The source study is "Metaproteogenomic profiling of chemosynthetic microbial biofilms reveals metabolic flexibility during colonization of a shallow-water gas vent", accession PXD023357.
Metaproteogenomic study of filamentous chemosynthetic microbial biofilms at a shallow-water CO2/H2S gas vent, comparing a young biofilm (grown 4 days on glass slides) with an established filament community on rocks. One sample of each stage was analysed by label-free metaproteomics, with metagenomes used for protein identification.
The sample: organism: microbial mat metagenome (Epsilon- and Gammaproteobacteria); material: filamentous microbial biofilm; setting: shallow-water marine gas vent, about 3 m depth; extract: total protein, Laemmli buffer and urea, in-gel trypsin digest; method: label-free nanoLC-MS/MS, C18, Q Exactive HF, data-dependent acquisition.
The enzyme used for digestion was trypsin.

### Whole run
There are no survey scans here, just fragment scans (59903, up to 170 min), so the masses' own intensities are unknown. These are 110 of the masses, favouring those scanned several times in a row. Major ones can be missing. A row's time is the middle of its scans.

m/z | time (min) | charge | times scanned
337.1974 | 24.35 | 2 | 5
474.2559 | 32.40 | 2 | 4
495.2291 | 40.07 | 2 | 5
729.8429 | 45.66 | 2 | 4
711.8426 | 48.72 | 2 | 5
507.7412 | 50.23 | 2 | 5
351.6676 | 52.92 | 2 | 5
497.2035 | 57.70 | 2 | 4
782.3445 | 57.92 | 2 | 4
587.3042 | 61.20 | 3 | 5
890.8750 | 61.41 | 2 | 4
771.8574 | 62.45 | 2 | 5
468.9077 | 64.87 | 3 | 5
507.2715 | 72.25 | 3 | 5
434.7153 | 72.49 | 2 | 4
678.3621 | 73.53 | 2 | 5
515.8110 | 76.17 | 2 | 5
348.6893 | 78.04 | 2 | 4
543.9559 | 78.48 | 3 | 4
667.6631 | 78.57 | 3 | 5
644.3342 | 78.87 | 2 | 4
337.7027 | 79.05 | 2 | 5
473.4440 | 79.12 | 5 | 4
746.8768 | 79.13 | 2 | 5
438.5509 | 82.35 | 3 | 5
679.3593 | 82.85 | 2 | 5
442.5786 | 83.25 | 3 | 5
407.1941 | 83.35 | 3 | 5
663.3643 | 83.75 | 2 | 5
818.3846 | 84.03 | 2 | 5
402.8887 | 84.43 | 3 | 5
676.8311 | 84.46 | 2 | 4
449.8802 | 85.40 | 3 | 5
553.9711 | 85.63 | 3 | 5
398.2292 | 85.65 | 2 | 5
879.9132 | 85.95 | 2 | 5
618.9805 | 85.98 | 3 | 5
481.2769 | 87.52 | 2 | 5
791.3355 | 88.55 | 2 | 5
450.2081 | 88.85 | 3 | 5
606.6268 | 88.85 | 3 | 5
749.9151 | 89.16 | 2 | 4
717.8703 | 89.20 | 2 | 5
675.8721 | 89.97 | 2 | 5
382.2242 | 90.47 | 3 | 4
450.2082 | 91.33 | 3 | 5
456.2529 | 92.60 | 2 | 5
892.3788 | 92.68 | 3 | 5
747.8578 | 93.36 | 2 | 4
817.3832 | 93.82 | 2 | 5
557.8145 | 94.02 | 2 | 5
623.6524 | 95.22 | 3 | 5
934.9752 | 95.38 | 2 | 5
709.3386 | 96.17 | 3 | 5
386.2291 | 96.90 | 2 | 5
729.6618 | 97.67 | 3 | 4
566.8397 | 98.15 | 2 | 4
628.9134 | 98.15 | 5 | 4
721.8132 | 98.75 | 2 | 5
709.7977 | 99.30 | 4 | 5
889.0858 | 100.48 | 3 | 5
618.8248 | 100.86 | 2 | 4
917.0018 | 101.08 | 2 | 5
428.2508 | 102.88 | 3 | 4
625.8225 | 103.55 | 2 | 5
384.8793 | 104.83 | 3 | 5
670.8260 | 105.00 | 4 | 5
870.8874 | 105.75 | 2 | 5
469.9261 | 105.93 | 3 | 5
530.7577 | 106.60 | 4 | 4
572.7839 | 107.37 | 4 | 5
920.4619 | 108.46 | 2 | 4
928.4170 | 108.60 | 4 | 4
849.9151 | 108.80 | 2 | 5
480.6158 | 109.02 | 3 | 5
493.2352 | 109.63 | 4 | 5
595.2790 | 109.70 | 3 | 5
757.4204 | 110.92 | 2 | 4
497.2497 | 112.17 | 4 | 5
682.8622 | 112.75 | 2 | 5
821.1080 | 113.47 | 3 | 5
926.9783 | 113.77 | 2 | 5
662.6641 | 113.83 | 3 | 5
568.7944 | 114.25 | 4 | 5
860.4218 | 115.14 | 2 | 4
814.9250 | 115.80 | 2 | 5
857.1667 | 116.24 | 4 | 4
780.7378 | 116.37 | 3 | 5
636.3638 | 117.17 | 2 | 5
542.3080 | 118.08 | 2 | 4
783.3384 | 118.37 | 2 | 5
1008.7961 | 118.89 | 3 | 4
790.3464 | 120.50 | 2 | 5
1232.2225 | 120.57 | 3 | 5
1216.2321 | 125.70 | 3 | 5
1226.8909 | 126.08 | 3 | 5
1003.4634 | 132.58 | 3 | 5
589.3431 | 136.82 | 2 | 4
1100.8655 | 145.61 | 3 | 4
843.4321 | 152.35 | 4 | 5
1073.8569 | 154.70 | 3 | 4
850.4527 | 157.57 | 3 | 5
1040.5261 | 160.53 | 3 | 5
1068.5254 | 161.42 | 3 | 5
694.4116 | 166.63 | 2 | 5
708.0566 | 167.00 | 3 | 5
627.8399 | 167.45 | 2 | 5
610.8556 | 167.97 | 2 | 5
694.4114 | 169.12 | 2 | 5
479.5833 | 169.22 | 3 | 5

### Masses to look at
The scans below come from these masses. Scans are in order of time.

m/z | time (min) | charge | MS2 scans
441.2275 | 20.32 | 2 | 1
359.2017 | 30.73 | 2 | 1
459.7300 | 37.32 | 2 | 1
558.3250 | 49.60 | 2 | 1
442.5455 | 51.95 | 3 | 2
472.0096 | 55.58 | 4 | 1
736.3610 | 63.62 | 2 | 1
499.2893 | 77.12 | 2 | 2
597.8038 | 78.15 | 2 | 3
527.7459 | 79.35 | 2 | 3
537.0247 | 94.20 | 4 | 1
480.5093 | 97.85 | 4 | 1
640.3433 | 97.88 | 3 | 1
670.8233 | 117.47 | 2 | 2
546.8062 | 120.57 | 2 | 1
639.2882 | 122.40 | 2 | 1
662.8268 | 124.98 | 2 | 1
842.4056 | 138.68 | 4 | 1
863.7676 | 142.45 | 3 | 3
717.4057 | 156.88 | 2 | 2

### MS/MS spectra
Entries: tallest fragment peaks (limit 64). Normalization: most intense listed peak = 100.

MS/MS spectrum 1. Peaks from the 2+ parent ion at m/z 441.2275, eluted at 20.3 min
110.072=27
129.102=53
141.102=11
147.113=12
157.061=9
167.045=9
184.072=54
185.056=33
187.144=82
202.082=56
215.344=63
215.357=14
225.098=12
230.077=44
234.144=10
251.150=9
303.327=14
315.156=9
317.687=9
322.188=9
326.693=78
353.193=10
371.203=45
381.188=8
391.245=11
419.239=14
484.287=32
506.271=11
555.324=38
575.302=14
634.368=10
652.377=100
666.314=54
Annotated peaks:
imm. H 110.072
y1-H2O 129.102
y1 147.113
a2 202.082
int HS 225.098
b2 230.077
y2 234.144
int LH 251.150
y6-H2O^2 317.687
int ALH 322.188
y6^2 326.693
y3-H2O 353.193
y3 371.203
int PALH 419.239
y4 484.287
int PALHS 506.271
y5 555.324
y6-H2O 634.368
y6 652.377
Best hit: NDPALHSK 99%

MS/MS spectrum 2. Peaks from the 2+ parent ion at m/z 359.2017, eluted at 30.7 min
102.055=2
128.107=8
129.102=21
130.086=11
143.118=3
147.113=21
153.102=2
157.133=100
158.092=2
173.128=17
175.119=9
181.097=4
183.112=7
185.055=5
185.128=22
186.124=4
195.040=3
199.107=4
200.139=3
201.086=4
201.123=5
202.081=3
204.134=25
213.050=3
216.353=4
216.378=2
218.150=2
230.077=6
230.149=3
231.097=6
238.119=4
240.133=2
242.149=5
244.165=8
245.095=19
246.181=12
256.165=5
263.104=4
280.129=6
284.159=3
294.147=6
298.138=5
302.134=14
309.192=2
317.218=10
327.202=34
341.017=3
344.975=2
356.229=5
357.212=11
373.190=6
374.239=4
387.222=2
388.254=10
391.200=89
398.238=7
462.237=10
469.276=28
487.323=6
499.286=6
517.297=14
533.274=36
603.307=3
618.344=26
Annotated peaks:
y1-H2O 129.102
y1-NH3 130.086
y1 147.113
a2 157.133
b2 185.128
y2-CH4SO 230.149
int AAP 240.133
int PM(ox) 245.095
b3 256.165
y2 294.147
b4-H2O 309.192
b4 327.202
y3-H2O 373.190
y3 391.200
y4-CH4SO 398.238
y4 462.237
y5-CH4SO 469.276
y5 533.274
Best hit: AIAAPM(ox)K 95%

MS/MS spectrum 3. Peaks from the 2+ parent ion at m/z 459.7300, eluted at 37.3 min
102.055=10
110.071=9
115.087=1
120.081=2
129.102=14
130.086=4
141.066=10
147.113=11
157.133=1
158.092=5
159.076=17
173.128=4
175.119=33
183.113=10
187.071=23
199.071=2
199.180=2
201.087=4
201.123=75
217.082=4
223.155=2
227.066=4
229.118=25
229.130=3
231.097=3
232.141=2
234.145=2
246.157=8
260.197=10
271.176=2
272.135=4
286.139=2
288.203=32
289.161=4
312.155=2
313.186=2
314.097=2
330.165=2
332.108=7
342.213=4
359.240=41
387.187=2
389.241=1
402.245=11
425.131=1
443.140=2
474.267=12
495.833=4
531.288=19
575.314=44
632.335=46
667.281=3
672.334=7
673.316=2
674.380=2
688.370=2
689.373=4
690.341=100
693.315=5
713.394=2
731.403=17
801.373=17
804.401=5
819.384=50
Annotated peaks:
imm. E 102.055
y1-NH3 158.092
y1 175.119
int DT-H2O 199.071
a2 201.123
int DT 217.082
b2 229.118
y2-NH3 229.130
y2 246.157
int TDL-H2O 312.155
int DTD-H2O 314.097
int TDL 330.165
int DTD 332.108
y3-NH3 342.213
y3 359.240
y4 474.267
y5 575.314
y6-H2O 672.334
y6 690.341
y7-H2O 801.373
y7 819.384
Best hit: VEDTDLAR 99%

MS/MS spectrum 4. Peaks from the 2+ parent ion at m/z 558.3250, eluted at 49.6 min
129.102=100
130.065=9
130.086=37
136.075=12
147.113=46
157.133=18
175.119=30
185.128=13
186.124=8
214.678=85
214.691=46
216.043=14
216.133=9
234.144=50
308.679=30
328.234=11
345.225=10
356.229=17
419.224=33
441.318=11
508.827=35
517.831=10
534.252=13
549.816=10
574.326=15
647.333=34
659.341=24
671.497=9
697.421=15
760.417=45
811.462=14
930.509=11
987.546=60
Annotated peaks:
y1-H2O 129.102
y1-NH3 130.086
y1 147.113
b2 186.124
y2-H2O 216.133
y2 234.144
a4 328.234
b4 356.229
y4 419.224
y5 534.252
parent-NH3^2 549.816
y6 647.333
b7 697.421
y7 760.417
b8 811.462
y10 987.546
Best hit: KGGLILDNASK 99%

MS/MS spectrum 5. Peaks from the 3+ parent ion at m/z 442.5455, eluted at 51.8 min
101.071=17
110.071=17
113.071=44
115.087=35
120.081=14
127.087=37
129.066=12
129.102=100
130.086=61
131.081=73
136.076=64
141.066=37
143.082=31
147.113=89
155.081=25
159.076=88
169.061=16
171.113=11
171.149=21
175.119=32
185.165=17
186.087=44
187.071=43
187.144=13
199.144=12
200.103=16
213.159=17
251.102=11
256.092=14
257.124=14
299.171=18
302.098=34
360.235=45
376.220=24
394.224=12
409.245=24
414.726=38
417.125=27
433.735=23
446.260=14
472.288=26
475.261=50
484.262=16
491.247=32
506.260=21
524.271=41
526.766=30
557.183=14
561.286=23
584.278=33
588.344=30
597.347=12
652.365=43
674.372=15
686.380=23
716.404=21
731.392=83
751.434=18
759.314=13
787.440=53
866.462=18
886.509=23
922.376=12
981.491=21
Annotated peaks:
y1-H2O 129.102
y1-NH3 130.086
a2 131.081
imm. Y 136.076
b2-H2O 141.066
y1 147.113
b2 159.076
b3-H2O 256.092
int DAD 302.098
y6^2 376.220
y3 409.245
int DADD 417.125
y7^2 433.735
y8^2 491.247
y4-H2O 506.260
y4 524.271
y9^2 526.766
b6-H2O 557.183
y10^2 584.278
y5 652.365
y6 751.434
y7 866.462
y8 981.491
Best hit: GTDADDVKDYVK 99%

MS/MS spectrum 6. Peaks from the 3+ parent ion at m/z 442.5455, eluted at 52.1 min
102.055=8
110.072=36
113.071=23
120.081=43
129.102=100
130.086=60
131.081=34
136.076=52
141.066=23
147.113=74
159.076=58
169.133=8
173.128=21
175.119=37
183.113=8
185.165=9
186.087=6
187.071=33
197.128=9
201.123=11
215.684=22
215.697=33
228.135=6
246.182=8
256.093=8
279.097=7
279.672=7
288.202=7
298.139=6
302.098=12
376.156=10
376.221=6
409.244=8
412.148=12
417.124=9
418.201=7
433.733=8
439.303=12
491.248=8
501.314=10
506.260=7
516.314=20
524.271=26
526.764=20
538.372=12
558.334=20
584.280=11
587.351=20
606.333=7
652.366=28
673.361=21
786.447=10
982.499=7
Same precursor as scan 5 and at about the same time. The peaks in common include scan 5's y3, y4, y5, y6^2, y7^2, y8^2, y9^2 and y10^2.
Annotated peaks:
y1-H2O 129.102
y1-NH3 130.086
a2 131.081
imm. Y 136.076
b2-H2O 141.066
y1 147.113
b2 159.076
int DA 187.071
y2 246.182
b3-H2O 256.093
int DY 279.097
int DAD 302.098
y6^2 376.221
y3 409.244
int DADD 417.124
y7^2 433.733
y8^2 491.248
y4-H2O 506.260
y4 524.271
y9^2 526.764
y10^2 584.280
y5 652.366
Best hit: GTDADDVKDYVK 99%

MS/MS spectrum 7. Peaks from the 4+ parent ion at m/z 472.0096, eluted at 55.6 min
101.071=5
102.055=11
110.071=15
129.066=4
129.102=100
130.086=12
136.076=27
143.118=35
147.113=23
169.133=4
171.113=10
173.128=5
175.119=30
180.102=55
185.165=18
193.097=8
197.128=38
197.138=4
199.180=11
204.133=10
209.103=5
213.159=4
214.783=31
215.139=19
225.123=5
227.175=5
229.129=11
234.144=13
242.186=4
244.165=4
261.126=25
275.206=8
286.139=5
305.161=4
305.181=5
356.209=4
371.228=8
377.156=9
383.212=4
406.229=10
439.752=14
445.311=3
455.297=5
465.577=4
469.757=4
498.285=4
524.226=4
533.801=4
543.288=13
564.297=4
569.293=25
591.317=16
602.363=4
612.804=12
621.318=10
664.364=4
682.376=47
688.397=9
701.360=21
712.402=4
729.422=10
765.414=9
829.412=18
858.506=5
Annotated peaks:
imm. E 102.055
imm. H 110.071
y1-H2O 129.102
y1-NH3 130.086
imm. Y 136.076
y1 147.113
b4-NH3^2 234.144
b2 242.186
y2 275.206
y10^3 356.209
b3 371.228
y4 445.311
y9^2 498.285
y10^2 533.801
y11^2 591.317
y6 688.397
y13^2 701.360
y8 858.506
Best hit: LKELGYDAHAVNEGLKK 99%

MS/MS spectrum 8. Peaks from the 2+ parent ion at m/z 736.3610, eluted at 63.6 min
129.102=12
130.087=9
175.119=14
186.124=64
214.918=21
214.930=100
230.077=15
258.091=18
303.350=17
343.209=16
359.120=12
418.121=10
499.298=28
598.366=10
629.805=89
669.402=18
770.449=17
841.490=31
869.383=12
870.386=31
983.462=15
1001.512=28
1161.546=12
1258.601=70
Annotated peaks:
y1 175.119
a2 186.124
int PC(cam) 258.091
y3 343.209
int PC(cam)C(cam) 418.121
y5 499.298
y6 598.366
y12^2 629.805
y7 669.402
y8 770.449
y9 841.490
y10 1001.512
y11 1161.546
y12 1258.601
Best hit: NVPC(cam)C(cam)ATAVGVPAR 99%

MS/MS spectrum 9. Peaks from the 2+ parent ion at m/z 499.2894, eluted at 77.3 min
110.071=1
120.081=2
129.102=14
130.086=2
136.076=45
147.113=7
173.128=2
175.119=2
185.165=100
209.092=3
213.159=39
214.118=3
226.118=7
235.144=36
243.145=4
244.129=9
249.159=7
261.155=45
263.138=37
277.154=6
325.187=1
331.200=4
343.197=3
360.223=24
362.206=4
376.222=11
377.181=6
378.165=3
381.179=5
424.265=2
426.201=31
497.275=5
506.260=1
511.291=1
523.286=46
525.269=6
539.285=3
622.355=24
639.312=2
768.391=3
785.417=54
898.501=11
Annotated peaks:
y1-H2O 129.102
y1-NH3 130.086
imm. Y 136.076
y1 147.113
a2 185.165
b2 213.159
int VN 214.118
int YV-CO 235.144
y2-H2O 243.145
y2-NH3 244.129
int LY-CO 249.159
y2 261.155
int YV 263.138
int LY 277.154
y3-NH3 343.197
y3 360.223
int VYV 362.206
b3 376.222
int YVN 377.181
int YVY 426.201
y4-NH3 506.260
y4 523.286
int YVYV 525.269
int LYVY 539.285
y5 622.355
y6-NH3 768.391
y6 785.417
y7 898.501
Best hit: VLYVYVNK 99%

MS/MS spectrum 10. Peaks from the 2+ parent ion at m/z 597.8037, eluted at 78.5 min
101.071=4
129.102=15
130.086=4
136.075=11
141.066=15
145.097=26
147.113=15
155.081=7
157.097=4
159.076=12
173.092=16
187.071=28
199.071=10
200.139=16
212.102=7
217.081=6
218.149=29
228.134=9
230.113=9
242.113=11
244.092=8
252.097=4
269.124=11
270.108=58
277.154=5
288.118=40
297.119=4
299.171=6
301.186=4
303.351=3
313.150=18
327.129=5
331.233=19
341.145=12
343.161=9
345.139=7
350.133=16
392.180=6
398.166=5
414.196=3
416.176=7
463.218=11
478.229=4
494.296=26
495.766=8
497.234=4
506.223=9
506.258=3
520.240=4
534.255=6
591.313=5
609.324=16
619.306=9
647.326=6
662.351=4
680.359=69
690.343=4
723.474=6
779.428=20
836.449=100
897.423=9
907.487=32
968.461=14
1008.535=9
Annotated peaks:
y1-H2O 129.102
y1-NH3 130.086
imm. Y 136.075
int TA-CO 145.097
y1 147.113
int TA-H2O 155.081
int GV 157.097
a2 159.076
int TA 173.092
b2 187.071
int DT-H2O 199.071
int TAG-H2O 212.102
int DT 217.081
int AGV 228.134
int TAG 230.113
b3-H2O 270.108
int YL 277.154
b3 288.118
int AGVA 299.171
b4-H2O 341.145
int DTAG 345.139
b5-H2O 398.166
b5 416.176
int VAEY 463.218
y10-H2O^2 495.766
b6-H2O 497.234
y5-H2O 591.313
y5 609.324
y6-H2O 662.351
y6 680.359
y7 779.428
y8 836.449
y9 907.487
y10 1008.535
Best hit: ADTAGVAEYLGK 99%

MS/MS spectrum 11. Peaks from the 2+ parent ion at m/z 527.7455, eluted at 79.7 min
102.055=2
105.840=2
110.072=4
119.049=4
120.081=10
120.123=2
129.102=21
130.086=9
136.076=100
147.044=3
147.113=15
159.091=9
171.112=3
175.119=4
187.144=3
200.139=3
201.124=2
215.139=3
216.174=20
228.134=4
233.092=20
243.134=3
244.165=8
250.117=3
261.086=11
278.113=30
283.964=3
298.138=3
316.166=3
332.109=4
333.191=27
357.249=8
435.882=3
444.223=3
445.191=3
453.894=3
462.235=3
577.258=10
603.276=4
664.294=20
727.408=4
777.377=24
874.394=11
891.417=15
Annotated peaks:
imm. E 102.055
y1-H2O 129.102
y1-NH3 130.086
imm. Y 136.076
y1 147.113
imm. W 159.091
int NL-CO 200.139
int LS 201.124
int NL 228.134
a2 250.117
b2-NH3 261.086
b2 278.113
y2-NH3 316.166
int SDE 332.109
y2 333.191
y3-H2O 444.223
int LSDE 445.191
y3 462.235
y4 577.258
y5 664.294
y6 777.377
y7-NH3 874.394
y7 891.417
Best hit: YNLSDEWK 99%

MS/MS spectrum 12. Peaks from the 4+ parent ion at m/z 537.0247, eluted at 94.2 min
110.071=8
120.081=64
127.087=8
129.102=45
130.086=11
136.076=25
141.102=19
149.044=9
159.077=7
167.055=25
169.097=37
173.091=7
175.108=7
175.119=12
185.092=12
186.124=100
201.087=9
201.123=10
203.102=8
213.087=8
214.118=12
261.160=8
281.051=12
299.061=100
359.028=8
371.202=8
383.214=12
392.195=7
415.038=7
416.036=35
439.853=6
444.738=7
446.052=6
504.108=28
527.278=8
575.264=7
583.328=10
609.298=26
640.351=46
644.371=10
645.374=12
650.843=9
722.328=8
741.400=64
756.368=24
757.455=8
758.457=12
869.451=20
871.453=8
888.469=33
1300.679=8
Annotated peaks:
imm. H 110.071
imm. F 120.081
int PA-CO 141.102
int TG 159.077
int PA 169.097
int TA 173.091
y1 175.119
a2 186.124
int SI 201.123
b2 214.118
int LF 261.160
y7^2 371.202
y3 383.214
y8^2 444.738
y5 583.328
y6 640.351
y12^2 650.843
y7 741.400
y8 888.469
y12 1300.679
Best hit: NVETADSKPAMLFTGSIHAR 90%

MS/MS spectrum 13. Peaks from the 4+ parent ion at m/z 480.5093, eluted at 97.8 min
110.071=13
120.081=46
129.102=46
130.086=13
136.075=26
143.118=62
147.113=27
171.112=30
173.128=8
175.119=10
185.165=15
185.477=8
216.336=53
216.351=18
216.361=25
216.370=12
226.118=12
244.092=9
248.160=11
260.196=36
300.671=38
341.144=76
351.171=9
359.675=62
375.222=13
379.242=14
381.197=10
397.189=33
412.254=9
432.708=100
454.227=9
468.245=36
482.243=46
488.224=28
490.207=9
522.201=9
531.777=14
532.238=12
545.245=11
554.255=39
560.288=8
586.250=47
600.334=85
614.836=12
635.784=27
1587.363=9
Annotated peaks:
imm. H 110.071
imm. F 120.081
y1-H2O 129.102
y1-NH3 130.086
y1 147.113
y2 260.196
y5^2 300.671
int PQD 341.144
y3 375.222
b7^2 397.189
b8^2 432.708
int IPQD 454.227
b9^2 482.243
b10^2 531.777
b11^2 560.288
y5 600.334
Best hit: GNHIFSHAVVGSIPQDLK 99%

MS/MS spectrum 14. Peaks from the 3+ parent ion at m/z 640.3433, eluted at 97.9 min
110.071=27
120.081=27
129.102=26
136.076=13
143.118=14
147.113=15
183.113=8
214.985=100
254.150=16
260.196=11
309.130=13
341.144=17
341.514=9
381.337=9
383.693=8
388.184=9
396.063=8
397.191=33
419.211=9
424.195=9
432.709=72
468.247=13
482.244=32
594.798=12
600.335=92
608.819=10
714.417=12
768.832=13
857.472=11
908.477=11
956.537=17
The same neutral mass as scan 13, in a different charge state and at about the same time. Shared peaks include scan 13's b7^2, b8^2, b9^2, y1, y2 and y5.
Annotated peaks:
imm. H 110.071
imm. F 120.081
y1-H2O 129.102
y1 147.113
y2 260.196
b3 309.130
int PQD 341.144
b7-H2O^2 388.184
b7^2 397.191
b8-NH3^2 424.195
b8^2 432.709
b9^2 482.244
b12-H2O^2 594.798
y5 600.335
y8 857.472
y9 956.537
Best hit: GNHIFSHAVVGSIPQDLK 90%

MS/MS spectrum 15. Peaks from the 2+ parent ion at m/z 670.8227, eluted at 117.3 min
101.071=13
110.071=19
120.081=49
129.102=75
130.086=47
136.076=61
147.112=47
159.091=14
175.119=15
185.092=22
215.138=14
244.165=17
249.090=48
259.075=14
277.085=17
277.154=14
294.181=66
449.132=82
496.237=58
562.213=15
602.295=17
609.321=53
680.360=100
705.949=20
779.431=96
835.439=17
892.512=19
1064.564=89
Annotated peaks:
imm. F 120.081
y1-H2O 129.102
y1-NH3 130.086
y1 147.112
a2 249.090
b2-H2O 259.075
b2 277.085
y2-NH3 277.154
y2 294.181
b4 449.132
y4 496.237
b5 562.213
y5 609.321
y6 680.360
y7 779.431
y8 892.512
y10 1064.564
Best hit: M(ox)EGDIVALSDFK 99%

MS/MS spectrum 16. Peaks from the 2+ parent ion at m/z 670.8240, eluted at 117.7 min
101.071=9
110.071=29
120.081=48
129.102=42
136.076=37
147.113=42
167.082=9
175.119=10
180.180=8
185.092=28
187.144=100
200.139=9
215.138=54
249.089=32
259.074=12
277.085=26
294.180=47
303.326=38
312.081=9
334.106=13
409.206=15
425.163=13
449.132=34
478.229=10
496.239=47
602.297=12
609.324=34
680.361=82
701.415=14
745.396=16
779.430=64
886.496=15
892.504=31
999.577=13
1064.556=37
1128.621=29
The same precursor as scan 15 and at about the same time. Shared peaks include scan 15's y1, y2, y4, y5, y6, y7, y8 and y10.
Annotated peaks:
imm. F 120.081
y1-H2O 129.102
y1 147.113
a2 249.089
b2-H2O 259.074
b2 277.085
y2 294.180
b3 334.106
y3 409.206
b4 449.132
y4-H2O 478.229
y4 496.239
y5 609.324
y6 680.361
y7 779.430
y8 892.504
y10 1064.556
Best hit: M(ox)EGDIVALSDFK 99%

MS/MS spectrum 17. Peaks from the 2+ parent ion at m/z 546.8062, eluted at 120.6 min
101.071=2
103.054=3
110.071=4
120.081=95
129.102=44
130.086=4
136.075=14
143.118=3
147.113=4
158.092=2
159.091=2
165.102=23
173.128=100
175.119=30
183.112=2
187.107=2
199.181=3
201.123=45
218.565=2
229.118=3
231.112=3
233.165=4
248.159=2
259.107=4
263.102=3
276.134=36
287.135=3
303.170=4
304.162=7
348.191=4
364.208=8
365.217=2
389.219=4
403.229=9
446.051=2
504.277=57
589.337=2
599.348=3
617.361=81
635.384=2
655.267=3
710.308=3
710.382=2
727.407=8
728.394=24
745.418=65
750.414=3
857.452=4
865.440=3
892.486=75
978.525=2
Annotated peaks:
imm. Q 101.071
imm. F 120.081
y1-NH3 158.092
a2 173.128
y1 175.119
b2-H2O 183.112
b2 201.123
int VE 229.118
int FQ 276.134
y2-NH3 287.135
y2 304.162
b3 348.191
y6-H2O^2 364.208
int LFQ 389.219
y3 403.229
y4 504.277
b5 589.337
y5-H2O 599.348
y5 617.361
y6-H2O 727.407
y6-NH3 728.394
y6 745.418
y7 892.486
Best hit: SLFQLTVER 99%

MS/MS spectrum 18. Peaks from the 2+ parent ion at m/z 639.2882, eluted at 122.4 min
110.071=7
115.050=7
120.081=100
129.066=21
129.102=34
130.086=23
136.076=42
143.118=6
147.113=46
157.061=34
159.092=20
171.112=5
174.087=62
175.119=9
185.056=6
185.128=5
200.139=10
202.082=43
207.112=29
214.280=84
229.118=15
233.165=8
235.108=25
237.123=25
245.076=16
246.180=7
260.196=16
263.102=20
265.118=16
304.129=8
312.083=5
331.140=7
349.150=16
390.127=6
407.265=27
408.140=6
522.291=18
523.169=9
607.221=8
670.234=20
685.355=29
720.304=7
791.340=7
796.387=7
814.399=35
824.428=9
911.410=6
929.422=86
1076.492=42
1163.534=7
Annotated peaks:
imm. F 120.081
y1-H2O 129.102
y1-NH3 130.086
imm. Y 136.076
y1 147.113
a2 174.087
b2-NH3 185.056
b2 202.082
int SF-CO 207.112
int SF 235.108
int DE 245.076
y2 260.196
int FD 263.102
b3-H2O 331.140
b3 349.150
int DEY-H2O 390.127
y3 407.265
int DEY 408.140
y4 522.291
int DEYD 523.169
y5 685.355
y6-H2O 796.387
y6 814.399
y7-H2O 911.410
y7 929.422
y8 1076.492
y9 1163.534
Best hit: NSFDEYDFLK 99%

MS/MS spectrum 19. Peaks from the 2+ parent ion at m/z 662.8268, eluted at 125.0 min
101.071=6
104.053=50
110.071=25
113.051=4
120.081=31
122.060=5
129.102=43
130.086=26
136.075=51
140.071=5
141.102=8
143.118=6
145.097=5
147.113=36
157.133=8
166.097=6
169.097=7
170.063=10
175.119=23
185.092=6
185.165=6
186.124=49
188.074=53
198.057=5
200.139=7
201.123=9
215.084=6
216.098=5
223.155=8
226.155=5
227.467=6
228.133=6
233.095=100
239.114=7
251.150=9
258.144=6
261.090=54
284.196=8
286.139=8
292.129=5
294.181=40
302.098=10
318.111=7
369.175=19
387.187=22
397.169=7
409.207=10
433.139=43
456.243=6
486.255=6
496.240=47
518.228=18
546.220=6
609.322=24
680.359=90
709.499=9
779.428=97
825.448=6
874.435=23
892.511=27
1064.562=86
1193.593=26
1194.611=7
Compared with scan 15, this peptide measures about 15.99 Da lighter. Recurring here: scan 15's y1, y2, y4, y5, y6, y7, y8 and y10. Moved by the same mass: scan 15's b2 to 261.090, b4 to 433.139, b5 to 546.220.
Annotated peaks:
imm. M 104.053
imm. F 120.081
y1-H2O 129.102
y1-NH3 130.086
y1 147.113
int LS 201.123
a2 233.095
b2 261.090
int IVA 284.196
int GDI 286.139
y2 294.181
int EGD 302.098
b3 318.111
int ALSD 387.187
y3 409.207
b4 433.139
y4 496.240
a5 518.228
b5 546.220
y5 609.322
y6 680.359
y7 779.428
y8 892.511
y10 1064.562
y11 1193.593
Best hit: MEGDIVALSDFK 99%

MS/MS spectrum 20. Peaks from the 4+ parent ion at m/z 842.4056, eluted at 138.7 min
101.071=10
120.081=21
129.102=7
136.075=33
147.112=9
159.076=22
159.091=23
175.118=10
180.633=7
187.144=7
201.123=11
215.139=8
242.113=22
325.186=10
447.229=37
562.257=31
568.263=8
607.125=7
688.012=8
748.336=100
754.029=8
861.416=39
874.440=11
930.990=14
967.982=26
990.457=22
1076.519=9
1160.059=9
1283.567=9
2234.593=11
Annotated peaks:
imm. Q 101.071
imm. F 120.081
imm. Y 136.075
a2 159.076
imm. W 159.091
y1 175.118
int PVQ 325.186
y4 447.229
y5 562.257
y6 748.336
y7 861.416
y8 990.457
Best hit: DAPVQKSNFM(ox)SYLIHSVWQQEIWDSNAR with an M+1 precursor 70%; DAPVQKSNFMSYLIHSVW(ox)QQEIWDSNAR with an M+1 precursor 5%; DAPVQKSN(deam)FM(ox)SYLIHSVWQQEIWDSNAR 5%

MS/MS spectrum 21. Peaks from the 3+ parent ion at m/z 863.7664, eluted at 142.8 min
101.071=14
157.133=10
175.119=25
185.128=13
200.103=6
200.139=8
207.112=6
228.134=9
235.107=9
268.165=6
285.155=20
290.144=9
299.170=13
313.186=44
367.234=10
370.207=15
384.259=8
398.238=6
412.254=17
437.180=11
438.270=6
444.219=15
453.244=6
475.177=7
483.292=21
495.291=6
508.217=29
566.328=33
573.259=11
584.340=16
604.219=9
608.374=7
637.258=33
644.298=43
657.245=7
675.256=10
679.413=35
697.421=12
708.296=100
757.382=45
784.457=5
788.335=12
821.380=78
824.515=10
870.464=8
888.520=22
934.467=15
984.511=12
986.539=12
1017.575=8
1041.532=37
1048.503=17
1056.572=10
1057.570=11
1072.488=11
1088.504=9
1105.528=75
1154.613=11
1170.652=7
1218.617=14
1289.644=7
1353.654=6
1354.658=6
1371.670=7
Annotated peaks:
imm. Q 101.071
a2 157.133
y1 175.119
b2 185.128
int AQV 299.170
b3 313.186
int AQVA 370.207
a4 384.259
b4 412.254
b5 483.292
b6-H2O 566.328
b6 584.340
b7-H2O 679.413
b7 697.421
b8 784.457
b11 1056.572
b11+i 1057.570
b14-H2O 1353.654
b14-NH3 1354.658
b14 1371.670
Best hit: IAQVATISANSDEAIGDLIAEAMER with an M+1 precursor 90%

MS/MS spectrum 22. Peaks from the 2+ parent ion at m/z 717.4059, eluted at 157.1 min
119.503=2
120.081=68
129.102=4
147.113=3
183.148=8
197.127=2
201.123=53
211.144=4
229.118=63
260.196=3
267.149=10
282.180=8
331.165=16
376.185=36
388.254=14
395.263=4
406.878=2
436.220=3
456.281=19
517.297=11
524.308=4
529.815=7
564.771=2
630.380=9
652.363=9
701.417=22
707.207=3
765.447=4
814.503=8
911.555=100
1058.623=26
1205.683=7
Annotated peaks:
imm. F 120.081
y1-H2O 129.102
y1 147.113
int PL-CO 183.148
a2 201.123
int PL 211.144
b2 229.118
y2 260.196
int PLA 282.180
b3 376.185
y4 388.254
int PLAL 395.263
y9^2 456.281
y5 517.297
int PLALE 524.308
y10^2 529.815
y6 630.380
y7 701.417
y8 814.503
y9 911.555
y10 1058.623
y11 1205.683
Best hit: DIFFPLALEGALK 50%; DLFFPLALEGALK 50%
The I/L forms fit the peaks equally well.

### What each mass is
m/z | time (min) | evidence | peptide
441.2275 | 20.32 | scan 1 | NDPALHSK
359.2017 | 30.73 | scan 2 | AIAAPM(ox)K
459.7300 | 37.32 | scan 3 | VEDTDLAR
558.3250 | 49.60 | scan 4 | KGGLILDNASK
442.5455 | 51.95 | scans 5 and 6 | GTDADDVKDYVK
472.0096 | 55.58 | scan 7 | LKELGYDAHAVNEGLKK
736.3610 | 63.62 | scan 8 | NVPC(cam)C(cam)ATAVGVPAR
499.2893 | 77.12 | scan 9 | VLYVYVNK
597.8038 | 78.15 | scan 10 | ADTAGVAEYLGK
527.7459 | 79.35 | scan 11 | YNLSDEWK
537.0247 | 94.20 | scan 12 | NVETADSKPAMLFTGSIHAR
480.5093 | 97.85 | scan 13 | GNHIFSHAVVGSIPQDLK
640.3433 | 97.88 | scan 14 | GNHIFSHAVVGSIPQDLK
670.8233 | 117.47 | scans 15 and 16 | M(ox)EGDIVALSDFK
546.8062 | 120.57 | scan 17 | SLFQLTVER
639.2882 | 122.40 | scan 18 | NSFDEYDFLK
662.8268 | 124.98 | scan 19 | MEGDIVALSDFK
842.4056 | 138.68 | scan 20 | DAPVQKSNFM(ox)SYLIHSVWQQEIWDSNAR with an M+1 precursor (uncertain)
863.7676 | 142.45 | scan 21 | IAQVATISANSDEAIGDLIAEAMER with an M+1 precursor
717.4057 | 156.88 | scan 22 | DIFFPLALEGALK (I or L uncertain)